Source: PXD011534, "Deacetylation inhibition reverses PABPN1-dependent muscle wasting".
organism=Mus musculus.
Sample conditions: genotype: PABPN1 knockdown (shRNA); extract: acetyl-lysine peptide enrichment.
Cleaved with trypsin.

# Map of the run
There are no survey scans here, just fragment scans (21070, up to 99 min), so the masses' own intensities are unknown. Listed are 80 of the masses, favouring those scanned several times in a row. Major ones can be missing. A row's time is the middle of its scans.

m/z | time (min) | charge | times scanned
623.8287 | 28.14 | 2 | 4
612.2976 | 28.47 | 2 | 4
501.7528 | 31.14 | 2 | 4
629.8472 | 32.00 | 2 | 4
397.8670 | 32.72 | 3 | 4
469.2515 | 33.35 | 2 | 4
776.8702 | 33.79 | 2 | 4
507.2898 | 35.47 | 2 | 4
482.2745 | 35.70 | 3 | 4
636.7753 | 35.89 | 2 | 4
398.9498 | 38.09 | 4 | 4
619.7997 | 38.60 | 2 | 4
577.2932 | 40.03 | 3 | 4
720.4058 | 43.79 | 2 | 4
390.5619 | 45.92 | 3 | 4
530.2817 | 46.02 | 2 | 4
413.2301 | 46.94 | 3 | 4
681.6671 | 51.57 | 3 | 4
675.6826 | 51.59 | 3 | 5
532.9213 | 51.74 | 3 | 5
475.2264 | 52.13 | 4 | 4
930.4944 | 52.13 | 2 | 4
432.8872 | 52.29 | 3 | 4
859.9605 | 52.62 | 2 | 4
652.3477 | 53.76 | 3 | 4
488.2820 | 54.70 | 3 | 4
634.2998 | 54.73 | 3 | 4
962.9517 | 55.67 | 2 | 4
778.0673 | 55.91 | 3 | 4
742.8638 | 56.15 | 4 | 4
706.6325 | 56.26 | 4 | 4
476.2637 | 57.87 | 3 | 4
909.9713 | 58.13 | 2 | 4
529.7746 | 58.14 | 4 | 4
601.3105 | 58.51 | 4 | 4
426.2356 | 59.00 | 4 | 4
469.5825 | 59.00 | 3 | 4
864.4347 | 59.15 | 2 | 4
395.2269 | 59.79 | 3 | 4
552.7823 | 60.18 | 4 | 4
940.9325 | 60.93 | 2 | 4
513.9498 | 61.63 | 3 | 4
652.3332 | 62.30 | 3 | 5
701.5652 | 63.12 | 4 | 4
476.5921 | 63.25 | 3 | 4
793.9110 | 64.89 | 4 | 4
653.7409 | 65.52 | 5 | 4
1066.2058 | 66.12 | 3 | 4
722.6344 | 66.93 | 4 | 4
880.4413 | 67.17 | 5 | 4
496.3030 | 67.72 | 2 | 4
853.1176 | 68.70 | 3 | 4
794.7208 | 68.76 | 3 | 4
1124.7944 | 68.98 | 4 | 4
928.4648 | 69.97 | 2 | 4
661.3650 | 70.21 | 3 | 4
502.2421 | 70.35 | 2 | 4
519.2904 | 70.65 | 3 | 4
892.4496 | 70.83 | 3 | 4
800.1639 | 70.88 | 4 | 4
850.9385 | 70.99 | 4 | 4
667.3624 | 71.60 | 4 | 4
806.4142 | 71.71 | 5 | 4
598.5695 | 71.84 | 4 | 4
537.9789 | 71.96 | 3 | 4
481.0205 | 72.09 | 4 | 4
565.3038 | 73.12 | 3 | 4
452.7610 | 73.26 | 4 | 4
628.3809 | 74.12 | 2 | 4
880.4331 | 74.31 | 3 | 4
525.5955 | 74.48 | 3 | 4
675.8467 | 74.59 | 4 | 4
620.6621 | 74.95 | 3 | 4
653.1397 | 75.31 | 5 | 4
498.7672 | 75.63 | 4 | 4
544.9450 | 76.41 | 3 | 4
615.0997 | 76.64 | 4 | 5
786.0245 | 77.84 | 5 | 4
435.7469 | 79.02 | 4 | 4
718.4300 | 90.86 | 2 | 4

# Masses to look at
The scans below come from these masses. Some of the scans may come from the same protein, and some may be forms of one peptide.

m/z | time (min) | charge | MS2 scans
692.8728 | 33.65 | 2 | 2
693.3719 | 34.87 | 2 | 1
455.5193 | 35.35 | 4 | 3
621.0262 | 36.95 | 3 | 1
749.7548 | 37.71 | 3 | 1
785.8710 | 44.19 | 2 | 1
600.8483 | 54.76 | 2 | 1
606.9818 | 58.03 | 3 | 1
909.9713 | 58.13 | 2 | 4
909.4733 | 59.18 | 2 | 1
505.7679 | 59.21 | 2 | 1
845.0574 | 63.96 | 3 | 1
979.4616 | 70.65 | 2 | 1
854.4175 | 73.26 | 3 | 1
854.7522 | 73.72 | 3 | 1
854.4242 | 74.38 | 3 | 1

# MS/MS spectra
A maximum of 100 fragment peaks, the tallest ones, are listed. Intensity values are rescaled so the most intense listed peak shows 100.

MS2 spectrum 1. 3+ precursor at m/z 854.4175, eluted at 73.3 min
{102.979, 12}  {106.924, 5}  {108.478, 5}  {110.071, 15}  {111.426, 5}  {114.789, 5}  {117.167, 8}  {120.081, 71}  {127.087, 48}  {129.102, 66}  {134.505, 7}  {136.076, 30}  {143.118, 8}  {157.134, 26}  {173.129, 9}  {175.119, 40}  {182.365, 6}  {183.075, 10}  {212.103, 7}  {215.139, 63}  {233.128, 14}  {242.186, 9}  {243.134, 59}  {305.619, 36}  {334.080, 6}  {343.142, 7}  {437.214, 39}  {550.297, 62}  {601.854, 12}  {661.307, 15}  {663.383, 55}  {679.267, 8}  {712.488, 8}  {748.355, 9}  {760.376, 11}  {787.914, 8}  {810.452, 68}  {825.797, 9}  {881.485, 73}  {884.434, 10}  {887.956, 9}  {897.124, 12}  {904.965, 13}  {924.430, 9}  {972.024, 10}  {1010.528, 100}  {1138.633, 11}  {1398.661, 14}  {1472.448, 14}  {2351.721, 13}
Candidates:
#1 IEFSK[+42.0106]EQQEDFKEAFLLFDR (prob. 0.60)
#2 IEFSKEQQEDFK[+42.0106]EAFLLFDR (prob. 0.30)
From: Myosin light chain 1/3, skeletal muscle isoform (Myl1, P05977)
Identified fragments under the best match: y1 at 175.119; y3 at 437.214; y4 at 550.297; y5 at 663.383; y6 at 810.452; y7 at 881.485; y8 at 1010.528; y9 at 1138.633; b2 at 243.134; y14-H2O++ at 884.434; a2 at 215.139; imm(F) at 120.081; imm(K(ac)) at 143.118

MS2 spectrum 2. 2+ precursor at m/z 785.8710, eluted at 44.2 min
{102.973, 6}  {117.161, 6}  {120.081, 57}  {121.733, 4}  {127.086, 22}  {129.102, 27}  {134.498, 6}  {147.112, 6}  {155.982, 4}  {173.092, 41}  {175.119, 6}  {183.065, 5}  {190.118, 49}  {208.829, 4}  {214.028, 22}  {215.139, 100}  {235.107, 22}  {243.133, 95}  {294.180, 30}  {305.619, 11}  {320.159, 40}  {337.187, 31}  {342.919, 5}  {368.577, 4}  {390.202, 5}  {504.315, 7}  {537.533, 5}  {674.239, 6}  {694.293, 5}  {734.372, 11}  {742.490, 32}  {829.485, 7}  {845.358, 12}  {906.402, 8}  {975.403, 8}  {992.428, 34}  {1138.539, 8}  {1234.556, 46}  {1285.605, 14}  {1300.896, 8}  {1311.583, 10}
Candidates:
#1 IEFSK[+42.0106]EQQEDFK via the M+1 peak (prob. 0.25)
#2 none of these (prob. 0.75)
From: Myosin light chain 1/3, skeletal muscle isoform (Myl1, P05977), if the peptide is right
Identified fragments: y1 at 147.112; y2 at 294.180; b2 at 243.133; b3 at 390.202; y1-H2O at 129.102; y7-NH3 at 906.402; a2 at 215.139; imm(F) at 120.081

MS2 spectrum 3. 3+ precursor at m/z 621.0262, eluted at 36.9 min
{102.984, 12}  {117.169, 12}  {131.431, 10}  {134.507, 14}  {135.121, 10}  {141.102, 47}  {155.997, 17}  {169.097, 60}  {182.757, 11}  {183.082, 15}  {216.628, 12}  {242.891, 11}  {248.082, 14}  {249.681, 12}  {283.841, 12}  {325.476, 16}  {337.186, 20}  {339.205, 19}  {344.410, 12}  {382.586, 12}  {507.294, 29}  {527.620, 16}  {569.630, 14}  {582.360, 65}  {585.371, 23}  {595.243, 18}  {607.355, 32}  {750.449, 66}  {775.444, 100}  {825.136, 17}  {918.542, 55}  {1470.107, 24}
Candidates:
#1 KPAAAPAPAPAPAPAPAK[+42.0106]PK (prob. 0.50)
#2 KPAAAPAPAPAPAPAPAKPK[+42.0106] (prob. 0.40)
From: Myosin light chain 1/3, skeletal muscle isoform (Myl1, P05977)
Identified fragments under the best match: y5 at 582.360; y7 at 750.449; y9 at 918.542; b7 at 607.355; b9 at 775.444; int APAP at 337.186; int PAK[+42.0106] at 339.205; int PAPAK[+42.0106] at 507.294

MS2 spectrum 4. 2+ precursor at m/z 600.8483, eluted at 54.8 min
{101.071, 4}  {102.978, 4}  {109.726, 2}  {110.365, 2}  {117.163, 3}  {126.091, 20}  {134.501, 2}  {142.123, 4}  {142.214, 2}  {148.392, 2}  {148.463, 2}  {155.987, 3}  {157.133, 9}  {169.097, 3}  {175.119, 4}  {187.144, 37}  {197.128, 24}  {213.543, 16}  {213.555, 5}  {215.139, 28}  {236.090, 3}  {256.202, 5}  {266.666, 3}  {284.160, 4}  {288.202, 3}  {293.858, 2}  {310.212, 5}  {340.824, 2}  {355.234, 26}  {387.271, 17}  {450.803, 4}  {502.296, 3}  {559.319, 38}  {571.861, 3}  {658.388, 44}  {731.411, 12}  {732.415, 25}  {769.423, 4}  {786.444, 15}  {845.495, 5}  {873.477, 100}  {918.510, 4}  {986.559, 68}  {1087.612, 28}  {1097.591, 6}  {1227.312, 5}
Candidates:
#1 ITLSQVGDVLR (prob. 0.99)
From: Myosin light chain 1/3, skeletal muscle isoform (Myl1, P05977)
Identified fragments: y1 at 175.119; y2 at 288.202; y3 at 387.271; y4 at 502.296; y5 at 559.319; y6 at 658.388; y7 at 786.444; y8 at 873.477; y9 at 986.559; y10 at 1087.612; b2 at 215.139; y7-NH3 at 769.423; b2-H2O at 197.128; b3-H2O at 310.212; a2 at 187.144; imm(Q) at 101.071

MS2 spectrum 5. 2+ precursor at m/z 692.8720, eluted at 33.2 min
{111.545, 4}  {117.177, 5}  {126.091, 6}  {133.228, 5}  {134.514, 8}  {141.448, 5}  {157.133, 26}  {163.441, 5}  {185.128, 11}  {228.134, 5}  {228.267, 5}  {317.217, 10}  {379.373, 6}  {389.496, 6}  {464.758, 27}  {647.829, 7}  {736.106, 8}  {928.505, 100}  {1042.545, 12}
Candidates:
#1 ALGTNPTNAEVK[+42.0106]K (prob. 0.80)
#2 ALGTNPTNAEVKK[+42.0106] (prob. 0.10)
From: Myosin light chain 1/3, skeletal muscle isoform (Myl1, P05977)
Identified fragments under the best match: y2 at 317.217; y8 at 928.505; y8++ at 464.758; y9 at 1042.545; b2 at 185.128; a2 at 157.133; imm(K(ac)-NH3) at 126.091

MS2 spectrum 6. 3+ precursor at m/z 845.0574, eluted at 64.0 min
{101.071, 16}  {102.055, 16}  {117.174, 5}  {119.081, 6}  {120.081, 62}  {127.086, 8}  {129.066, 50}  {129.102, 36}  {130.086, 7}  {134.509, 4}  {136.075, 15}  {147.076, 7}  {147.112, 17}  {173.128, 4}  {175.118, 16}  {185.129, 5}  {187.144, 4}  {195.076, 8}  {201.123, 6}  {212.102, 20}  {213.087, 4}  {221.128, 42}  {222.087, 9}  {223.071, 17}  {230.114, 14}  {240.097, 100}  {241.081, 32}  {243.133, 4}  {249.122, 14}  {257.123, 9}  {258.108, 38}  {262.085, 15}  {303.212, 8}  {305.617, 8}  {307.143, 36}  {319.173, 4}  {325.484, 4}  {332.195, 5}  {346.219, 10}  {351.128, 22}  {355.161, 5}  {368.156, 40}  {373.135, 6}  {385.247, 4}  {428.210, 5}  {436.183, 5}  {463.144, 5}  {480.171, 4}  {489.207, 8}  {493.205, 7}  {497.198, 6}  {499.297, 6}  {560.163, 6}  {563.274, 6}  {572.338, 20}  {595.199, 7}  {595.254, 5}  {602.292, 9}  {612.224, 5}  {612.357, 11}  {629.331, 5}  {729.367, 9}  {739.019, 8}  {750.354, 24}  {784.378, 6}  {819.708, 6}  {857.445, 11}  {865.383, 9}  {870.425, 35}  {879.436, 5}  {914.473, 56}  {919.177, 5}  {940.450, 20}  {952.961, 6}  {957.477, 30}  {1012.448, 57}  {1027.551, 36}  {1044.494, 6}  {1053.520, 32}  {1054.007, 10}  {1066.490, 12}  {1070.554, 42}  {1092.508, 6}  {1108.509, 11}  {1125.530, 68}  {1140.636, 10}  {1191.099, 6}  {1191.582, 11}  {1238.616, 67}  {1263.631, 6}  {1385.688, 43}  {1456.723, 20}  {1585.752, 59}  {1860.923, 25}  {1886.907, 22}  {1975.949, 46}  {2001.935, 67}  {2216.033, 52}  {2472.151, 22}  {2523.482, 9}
Candidates:
#1 EQQEDFK[+42.0106]EAFLLFDRTGEC[+57.0215]K via the M+1 peak (prob. 0.99)
From: Myosin light chain 1/3, skeletal muscle isoform (Myl1, P05977)
Identified fragments: y1 at 147.112; y2 at 307.143; y3 at 436.183; y4 at 493.205; y6 at 750.354; y7 at 865.383; y8 at 1012.448; y9 at 1125.530; y9++ at 563.274; y10 at 1238.616; y11 at 1385.688; y12 at 1456.723; y13 at 1585.752; b2 at 258.108; y1-H2O at 129.102; y1-NH3 at 130.086; y9-NH3 at 1108.509; y13-H2O++ at 784.378; b2-H2O at 240.097; b2-NH3 at 241.081; b3-H2O at 368.156; b4-H2O at 497.198; b5-H2O at 612.224; a1 at 102.055; a2 at 230.114; int QQ at 257.123; int AFL at 332.195; int QED at 373.135; imm(Q) at 101.071; imm(F) at 120.081

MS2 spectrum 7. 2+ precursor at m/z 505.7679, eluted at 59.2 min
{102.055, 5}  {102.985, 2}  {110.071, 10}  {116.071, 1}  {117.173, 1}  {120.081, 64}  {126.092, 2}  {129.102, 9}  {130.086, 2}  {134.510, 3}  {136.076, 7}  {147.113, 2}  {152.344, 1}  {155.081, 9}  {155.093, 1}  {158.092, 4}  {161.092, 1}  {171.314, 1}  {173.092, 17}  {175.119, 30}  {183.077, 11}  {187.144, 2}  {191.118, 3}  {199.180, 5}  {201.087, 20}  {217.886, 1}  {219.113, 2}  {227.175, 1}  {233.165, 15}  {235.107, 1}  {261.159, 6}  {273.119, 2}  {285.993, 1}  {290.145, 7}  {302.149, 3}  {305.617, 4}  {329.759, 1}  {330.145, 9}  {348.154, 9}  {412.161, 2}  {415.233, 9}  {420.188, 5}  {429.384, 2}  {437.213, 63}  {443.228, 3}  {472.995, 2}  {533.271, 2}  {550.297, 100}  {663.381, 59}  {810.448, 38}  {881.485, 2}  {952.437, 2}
Candidates:
#1 EAFLLFDR (prob. 0.99)
From: Myosin light chain 1/3, skeletal muscle isoform (Myl1, P05977) (or a close relative)
Identified fragments: y1 at 175.119; y2 at 290.145; y3 at 437.213; y4 at 550.297; y5 at 663.381; y6 at 810.448; y7 at 881.485; b2 at 201.087; b3 at 348.154; y1-NH3 at 158.092; y2-NH3 at 273.119; y3-NH3 at 420.188; y4-NH3 at 533.271; b2-H2O at 183.077; b3-H2O at 330.145; b4-H2O at 443.228; a1 at 102.055; a2 at 173.092; int AF-CO at 191.118; int LL-CO at 199.180; int AF at 219.113; int LL at 227.175; int FL-CO at 233.165; int FL at 261.159; imm(F) at 120.081

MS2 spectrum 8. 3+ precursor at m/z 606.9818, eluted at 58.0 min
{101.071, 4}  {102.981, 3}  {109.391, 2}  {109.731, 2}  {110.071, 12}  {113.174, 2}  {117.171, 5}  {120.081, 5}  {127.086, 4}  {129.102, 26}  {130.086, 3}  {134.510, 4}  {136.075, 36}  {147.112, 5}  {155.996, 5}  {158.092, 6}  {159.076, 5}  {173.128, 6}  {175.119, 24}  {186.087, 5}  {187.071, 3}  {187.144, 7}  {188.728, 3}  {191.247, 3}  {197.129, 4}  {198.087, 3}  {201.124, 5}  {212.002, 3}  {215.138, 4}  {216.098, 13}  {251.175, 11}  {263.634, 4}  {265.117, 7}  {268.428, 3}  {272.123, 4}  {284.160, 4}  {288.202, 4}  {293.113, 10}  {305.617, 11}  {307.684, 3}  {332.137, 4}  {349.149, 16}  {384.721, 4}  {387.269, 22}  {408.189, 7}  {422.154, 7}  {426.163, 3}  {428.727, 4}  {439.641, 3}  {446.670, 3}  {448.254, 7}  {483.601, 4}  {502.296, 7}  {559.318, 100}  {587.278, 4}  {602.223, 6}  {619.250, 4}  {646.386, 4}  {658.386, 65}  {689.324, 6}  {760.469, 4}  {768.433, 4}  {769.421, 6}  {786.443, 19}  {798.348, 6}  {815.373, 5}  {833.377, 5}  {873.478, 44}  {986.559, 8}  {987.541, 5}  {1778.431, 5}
Candidates:
#1 TGEC[+57.0215]K[+42.0106]ITLSQVGDVLR via the M+1 peak (prob. 0.99)
From: Myosin light chain 1/3, skeletal muscle isoform (Myl1, P05977)
Identified fragments: y1 at 175.119; y2 at 288.202; y3 at 387.269; y4 at 502.296; y5 at 559.318; y6 at 658.386; y7 at 786.443; y8 at 873.478; y9 at 986.559; b2 at 159.076; y1-NH3 at 158.092; y7-H2O at 768.433; y7-NH3 at 769.421; y7-H2O++ at 384.721; y8-NH3++ at 428.727; int LS-CO at 173.128; int GE at 187.071; int IT-CO at 187.144; int IT-H2O at 197.129; int SQ-H2O at 198.087; int LS at 201.124; int IT at 215.138; int SQ at 216.098; int VGD at 272.123; imm(Q) at 101.071

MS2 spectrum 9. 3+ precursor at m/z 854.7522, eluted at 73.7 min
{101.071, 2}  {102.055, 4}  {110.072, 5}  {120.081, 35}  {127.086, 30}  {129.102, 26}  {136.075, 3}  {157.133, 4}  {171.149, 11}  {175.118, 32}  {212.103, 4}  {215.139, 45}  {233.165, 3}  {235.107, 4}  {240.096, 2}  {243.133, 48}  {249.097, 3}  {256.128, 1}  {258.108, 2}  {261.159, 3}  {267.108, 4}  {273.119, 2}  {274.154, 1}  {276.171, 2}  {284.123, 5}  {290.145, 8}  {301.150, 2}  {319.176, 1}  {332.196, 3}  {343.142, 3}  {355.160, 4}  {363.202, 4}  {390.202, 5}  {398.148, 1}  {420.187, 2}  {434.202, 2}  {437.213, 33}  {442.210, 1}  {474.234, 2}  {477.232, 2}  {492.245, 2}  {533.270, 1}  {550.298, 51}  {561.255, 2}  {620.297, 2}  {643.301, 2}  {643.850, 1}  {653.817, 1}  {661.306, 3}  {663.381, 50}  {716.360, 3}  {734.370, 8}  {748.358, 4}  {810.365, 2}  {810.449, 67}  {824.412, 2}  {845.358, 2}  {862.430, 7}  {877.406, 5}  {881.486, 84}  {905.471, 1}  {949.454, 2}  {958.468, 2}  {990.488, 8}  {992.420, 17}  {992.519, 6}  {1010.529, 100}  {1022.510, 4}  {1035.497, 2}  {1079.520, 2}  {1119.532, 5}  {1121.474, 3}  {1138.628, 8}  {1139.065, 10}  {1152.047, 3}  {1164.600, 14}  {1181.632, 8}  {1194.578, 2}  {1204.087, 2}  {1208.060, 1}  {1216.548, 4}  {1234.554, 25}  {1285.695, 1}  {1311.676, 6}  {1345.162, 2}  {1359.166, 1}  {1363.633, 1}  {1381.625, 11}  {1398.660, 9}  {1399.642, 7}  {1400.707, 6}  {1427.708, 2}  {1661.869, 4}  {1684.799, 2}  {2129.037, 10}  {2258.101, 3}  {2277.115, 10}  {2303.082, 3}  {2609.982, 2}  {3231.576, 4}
Candidates:
#1 IEFSKEQQEDFK[+42.0106]EAFLLFDR via the M+1 peak (prob. 0.99)
From: Myosin light chain 1/3, skeletal muscle isoform (Myl1, P05977)
Identified fragments: y1 at 175.118; y2 at 290.145; y3 at 437.213; y4 at 550.298; y5 at 663.381; y5++ at 332.196; y6 at 810.449; y7 at 881.486; y8 at 1010.529; b2 at 243.133; b3 at 390.202; b4 at 477.232; b6 at 734.370; b7 at 862.430; b8 at 990.488; b9 at 1119.532; b10 at 1234.554; b11 at 1381.625; y2-NH3 at 273.119; y3-NH3 at 420.187; y4-NH3 at 533.270; y8-H2O at 992.519; b6-H2O at 716.360; b10-H2O at 1216.548; a2 at 215.139; int FL-CO at 233.165; int FS at 235.107; int EQ-H2O at 240.096; int EQ at 258.108; int FL at 261.159; int FSK at 363.202; int EFSK at 492.245; imm(Q) at 101.071; imm(E) at 102.055; imm(F) at 120.081

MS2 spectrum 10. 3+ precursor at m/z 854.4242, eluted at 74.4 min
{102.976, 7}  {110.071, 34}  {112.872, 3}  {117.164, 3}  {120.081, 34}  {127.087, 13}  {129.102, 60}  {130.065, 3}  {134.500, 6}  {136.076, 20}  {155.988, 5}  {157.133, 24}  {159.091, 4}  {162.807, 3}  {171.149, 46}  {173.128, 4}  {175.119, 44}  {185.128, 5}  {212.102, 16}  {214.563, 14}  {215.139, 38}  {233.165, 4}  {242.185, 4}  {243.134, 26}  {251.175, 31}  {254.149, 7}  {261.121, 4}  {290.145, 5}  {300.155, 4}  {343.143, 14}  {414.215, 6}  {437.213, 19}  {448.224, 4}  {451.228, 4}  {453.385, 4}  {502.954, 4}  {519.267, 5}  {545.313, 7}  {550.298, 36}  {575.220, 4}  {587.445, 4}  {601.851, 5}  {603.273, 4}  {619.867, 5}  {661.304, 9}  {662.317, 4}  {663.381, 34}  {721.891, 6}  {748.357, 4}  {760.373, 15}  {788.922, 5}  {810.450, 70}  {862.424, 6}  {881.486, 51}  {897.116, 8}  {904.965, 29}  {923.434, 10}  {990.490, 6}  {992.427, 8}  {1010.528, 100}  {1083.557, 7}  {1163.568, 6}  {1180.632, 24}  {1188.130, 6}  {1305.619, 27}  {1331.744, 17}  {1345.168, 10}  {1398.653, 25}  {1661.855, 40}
Compared with scan 7, the neutral mass is about 1550.73 Da heavier. Shared peaks include that scan's y1, y2, y3, y4, y5, y6 and y7.
Candidates:
#1 IEFSKEQQEDFK[+42.0106]EAFLLFDR (prob. 0.99)
From: Myosin light chain 1/3, skeletal muscle isoform (Myl1, P05977)
Identified fragments: y1 at 175.119; y2 at 290.145; y3 at 437.213; y4 at 550.298; y5 at 663.381; y6 at 810.450; y7 at 881.486; y8 at 1010.528; y9 at 1180.632; b2 at 243.134; b7 at 862.424; b8 at 990.490; a2 at 215.139; int K[+42.0106]E at 300.155; imm(F) at 120.081

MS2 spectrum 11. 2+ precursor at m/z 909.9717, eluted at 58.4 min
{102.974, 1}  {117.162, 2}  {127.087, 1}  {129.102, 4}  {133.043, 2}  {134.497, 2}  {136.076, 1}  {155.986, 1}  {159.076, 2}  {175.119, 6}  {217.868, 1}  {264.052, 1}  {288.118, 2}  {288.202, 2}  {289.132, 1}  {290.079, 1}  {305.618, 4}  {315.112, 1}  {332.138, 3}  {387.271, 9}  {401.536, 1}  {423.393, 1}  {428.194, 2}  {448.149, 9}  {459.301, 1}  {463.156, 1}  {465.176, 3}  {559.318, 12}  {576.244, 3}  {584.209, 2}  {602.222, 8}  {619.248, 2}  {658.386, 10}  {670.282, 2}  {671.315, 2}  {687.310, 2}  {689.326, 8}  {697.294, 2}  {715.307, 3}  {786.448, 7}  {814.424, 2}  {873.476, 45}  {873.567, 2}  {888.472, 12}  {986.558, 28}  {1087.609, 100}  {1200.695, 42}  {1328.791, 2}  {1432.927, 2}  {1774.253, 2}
Candidates:
#1 TGEC[+57.0215]K[+42.0106]ITLSQVGDVLR via the M+1 peak (prob. 0.99)
From: Myosin light chain 1/3, skeletal muscle isoform (Myl1, P05977)
Identified fragments: y1 at 175.119; y2 at 288.202; y3 at 387.271; y5 at 559.318; y6 at 658.386; y7 at 786.448; y8 at 873.476; y9 at 986.558; y10 at 1087.609; y11 at 1200.695; b2 at 159.076; b3 at 288.118; b4 at 448.149; int EC[+57.0215] at 290.079; imm(C(cam)) at 133.043

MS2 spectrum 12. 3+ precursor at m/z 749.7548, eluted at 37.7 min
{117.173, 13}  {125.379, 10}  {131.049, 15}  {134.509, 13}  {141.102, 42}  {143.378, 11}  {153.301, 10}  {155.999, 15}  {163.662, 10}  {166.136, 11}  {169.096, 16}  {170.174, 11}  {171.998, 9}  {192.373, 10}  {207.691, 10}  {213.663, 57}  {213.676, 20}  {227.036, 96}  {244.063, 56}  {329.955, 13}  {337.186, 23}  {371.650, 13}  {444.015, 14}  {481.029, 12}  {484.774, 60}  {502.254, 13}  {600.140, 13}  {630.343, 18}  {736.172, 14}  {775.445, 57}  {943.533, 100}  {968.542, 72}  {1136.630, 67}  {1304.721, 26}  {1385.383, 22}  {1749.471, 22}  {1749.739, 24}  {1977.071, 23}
Candidates:
#1 KPAAAPAPAPAPAPAPAK[+42.0106]PKEEK (prob. 0.60)
#2 none of these (prob. 0.40)
From: Myosin light chain 1/3, skeletal muscle isoform (Myl1, P05977), if the peptide is right
Identified fragments: y5 at 630.343; y8 at 968.542; y8++ at 484.774; y10 at 1136.630; y12 at 1304.721; b9 at 775.445; b11 at 943.533; int APAP at 337.186

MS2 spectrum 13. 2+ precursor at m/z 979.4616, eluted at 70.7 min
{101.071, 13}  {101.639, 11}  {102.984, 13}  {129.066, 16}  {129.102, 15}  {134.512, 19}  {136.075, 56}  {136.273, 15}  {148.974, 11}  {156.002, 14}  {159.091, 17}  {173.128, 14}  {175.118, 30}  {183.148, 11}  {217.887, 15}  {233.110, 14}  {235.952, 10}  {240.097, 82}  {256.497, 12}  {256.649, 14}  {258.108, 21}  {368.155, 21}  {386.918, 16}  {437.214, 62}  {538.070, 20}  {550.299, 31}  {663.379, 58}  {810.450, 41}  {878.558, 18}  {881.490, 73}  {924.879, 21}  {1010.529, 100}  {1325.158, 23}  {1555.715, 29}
Candidates:
#1 EQQEDFK[+42.0106]EAFLLFDR via the M+1 peak (prob. 0.85)
#2 EQQ[+0.9840]EDFK[+42.0106]EAFLLFDR (prob. 0.05)
From: Myosin light chain 1/3, skeletal muscle isoform (Myl1, P05977)
Identified fragments under the best match: y1 at 175.118; y3 at 437.214; y4 at 550.299; y5 at 663.379; y6 at 810.450; y7 at 881.490; y8 at 1010.529; b2 at 258.108; b2-H2O at 240.097; b3-H2O at 368.155; imm(Q) at 101.071

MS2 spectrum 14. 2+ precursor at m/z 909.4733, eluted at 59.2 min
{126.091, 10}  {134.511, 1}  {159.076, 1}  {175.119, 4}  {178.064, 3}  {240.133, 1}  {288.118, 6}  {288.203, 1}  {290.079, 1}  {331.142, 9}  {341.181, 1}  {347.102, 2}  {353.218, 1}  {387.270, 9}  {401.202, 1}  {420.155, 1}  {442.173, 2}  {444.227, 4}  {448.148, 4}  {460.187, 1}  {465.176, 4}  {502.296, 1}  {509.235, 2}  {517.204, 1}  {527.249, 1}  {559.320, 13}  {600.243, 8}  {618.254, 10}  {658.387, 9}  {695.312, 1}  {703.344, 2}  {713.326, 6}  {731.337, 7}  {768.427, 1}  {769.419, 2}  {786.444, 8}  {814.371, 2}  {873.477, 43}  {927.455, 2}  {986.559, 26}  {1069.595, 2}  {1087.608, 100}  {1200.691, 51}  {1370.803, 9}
Against scan 4, this peptide measures about 617.25 Da heavier. Recurring here: that scan's y3, y4, y5, y6, y7, y8, y9 and y10.
Candidates:
#1 TGEC[+57.0215]K[+42.0106]ITLSQVGDVLR (prob. 0.99)
From: Myosin light chain 1/3, skeletal muscle isoform (Myl1, P05977)
Identified fragments: y1 at 175.119; y2 at 288.203; y3 at 387.270; y4 at 502.296; y5 at 559.320; y6 at 658.387; y7 at 786.444; y8 at 873.477; y9 at 986.559; y10 at 1087.608; y11 at 1200.691; y12 at 1370.803; b2 at 159.076; b3 at 288.118; b4 at 448.148; b5 at 618.254; b6 at 731.337; y7-H2O at 768.427; y7-NH3 at 769.419; y10-H2O at 1069.595; b5-H2O at 600.243; b6-H2O at 713.326; b7-H2O at 814.371; b8-H2O at 927.455; a4 at 420.155; a6 at 703.344; int EC[+57.0215] at 290.079; int C[+57.0215]K[+42.0106] at 331.142; int GEC[+57.0215] at 347.102; int EC[+57.0215]K[+42.0106]-H2O at 442.173; int C[+57.0215]K[+42.0106]I at 444.227; int EC[+57.0215]K[+42.0106] at 460.187; int GEC[+57.0215]K[+42.0106] at 517.204; imm(K(ac)-NH3) at 126.091

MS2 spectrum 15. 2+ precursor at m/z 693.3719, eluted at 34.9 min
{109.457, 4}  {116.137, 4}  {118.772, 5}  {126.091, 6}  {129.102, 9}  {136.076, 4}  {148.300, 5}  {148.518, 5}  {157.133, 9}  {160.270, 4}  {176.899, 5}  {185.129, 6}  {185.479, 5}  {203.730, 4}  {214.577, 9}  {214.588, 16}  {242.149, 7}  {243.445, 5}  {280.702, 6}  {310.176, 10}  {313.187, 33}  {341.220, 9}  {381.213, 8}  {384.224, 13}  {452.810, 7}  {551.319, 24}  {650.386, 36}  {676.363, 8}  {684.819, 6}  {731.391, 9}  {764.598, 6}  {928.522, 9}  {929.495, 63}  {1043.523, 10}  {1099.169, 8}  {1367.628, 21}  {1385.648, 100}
Candidates:
#1 ALGTNPTN[+0.9840]AEVK[+42.0106]K (prob. 0.50)
#2 none of these (prob. 0.50)
From: Myosin light chain 1/3, skeletal muscle isoform (Myl1, P05977), if the peptide is right
Identified fragments: y6 at 731.391; y8 at 929.495; y9 at 1043.523; b2 at 185.129; b3 at 242.149; y1-H2O at 129.102; a2 at 157.133; imm(K(ac)-NH3) at 126.091

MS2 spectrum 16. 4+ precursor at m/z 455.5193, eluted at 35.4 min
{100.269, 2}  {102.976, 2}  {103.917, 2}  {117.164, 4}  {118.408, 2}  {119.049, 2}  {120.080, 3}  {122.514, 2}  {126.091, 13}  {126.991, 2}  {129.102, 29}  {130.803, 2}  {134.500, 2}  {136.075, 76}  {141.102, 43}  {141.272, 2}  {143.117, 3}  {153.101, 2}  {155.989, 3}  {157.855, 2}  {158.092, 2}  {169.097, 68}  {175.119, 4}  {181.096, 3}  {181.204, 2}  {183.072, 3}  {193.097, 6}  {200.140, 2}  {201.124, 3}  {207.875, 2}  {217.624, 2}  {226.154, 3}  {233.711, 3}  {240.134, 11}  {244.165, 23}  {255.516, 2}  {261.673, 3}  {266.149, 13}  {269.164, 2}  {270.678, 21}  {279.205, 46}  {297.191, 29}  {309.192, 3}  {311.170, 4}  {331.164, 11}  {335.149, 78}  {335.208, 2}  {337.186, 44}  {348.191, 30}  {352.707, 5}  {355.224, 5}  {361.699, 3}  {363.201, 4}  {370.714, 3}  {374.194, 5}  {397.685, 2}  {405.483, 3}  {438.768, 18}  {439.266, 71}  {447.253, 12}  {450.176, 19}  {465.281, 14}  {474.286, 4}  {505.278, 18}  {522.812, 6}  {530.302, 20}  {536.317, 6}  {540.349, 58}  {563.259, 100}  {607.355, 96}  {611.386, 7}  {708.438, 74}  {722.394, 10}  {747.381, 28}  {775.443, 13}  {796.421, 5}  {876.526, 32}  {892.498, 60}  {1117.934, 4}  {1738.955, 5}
Candidates:
#1 KPAAAPAPAPAPAPAPAKPK (prob. 0.99)
From: Myosin light chain 1/3, skeletal muscle isoform (Myl1, P05977)
Identified fragments: y2 at 244.165; y5 at 540.349; y5++ at 270.678; y6 at 611.386; y7 at 708.438; y9 at 876.526; y9++ at 438.768; y10++ at 474.286; y11++ at 522.812; b2 at 226.154; b3 at 297.191; b5 at 439.266; b6 at 536.317; b7 at 607.355; b8++ at 352.707; b9 at 775.443; y1-H2O at 129.102; int PAA at 240.134; int PAP at 266.149; int PAAA at 311.170; int APAP at 337.186; int PAPAK at 465.281; int PAPAPA at 505.278

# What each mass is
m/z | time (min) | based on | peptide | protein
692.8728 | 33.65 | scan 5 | ALGTNPTNAEVK[+42.0106]K (site uncertain) | Myl1
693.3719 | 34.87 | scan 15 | ALGTNPTN[+0.9840]AEVK[+42.0106]K (only a guess) | Myl1, if the peptide is right
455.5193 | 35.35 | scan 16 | KPAAAPAPAPAPAPAPAKPK | Myl1
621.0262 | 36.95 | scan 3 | KPAAAPAPAPAPAPAPAK[+42.0106]PK (site uncertain) | Myl1
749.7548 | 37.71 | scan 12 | KPAAAPAPAPAPAPAPAK[+42.0106]PKEEK (uncertain) | Myl1, if the peptide is right
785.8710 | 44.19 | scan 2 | IEFSK[+42.0106]EQQEDFK via the M+1 peak (only a guess) | Myl1, if the peptide is right
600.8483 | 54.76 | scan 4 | ITLSQVGDVLR | Myl1
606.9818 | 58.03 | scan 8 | TGEC[+57.0215]K[+42.0106]ITLSQVGDVLR via the M+1 peak | Myl1
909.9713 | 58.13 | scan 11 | TGEC[+57.0215]K[+42.0106]ITLSQVGDVLR via the M+1 peak | Myl1
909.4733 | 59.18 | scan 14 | TGEC[+57.0215]K[+42.0106]ITLSQVGDVLR | Myl1
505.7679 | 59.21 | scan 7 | EAFLLFDR | Myl1 (or a close relative)
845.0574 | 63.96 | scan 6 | EQQEDFK[+42.0106]EAFLLFDRTGEC[+57.0215]K via the M+1 peak | Myl1
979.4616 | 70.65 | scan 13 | EQQEDFK[+42.0106]EAFLLFDR via the M+1 peak | Myl1
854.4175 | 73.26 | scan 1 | IEFSK[+42.0106]EQQEDFKEAFLLFDR (site uncertain) | Myl1
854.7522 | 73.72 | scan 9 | IEFSKEQQEDFK[+42.0106]EAFLLFDR via the M+1 peak | Myl1
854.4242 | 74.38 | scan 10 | IEFSKEQQEDFK[+42.0106]EAFLLFDR | Myl1

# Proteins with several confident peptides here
- Scans 1, 3, 4, 5, 6, 7, 8, 9, 10, 11, 13, 14 and 16: 8 peptides of Myosin light chain 1/3, skeletal muscle isoform (Myl1, P05977). These scans cover residues 9-28 and 39-87 of its 188 residues. 1 of the peptides could also come from a close relative. Scans 2, 12 and 15 may belong here too.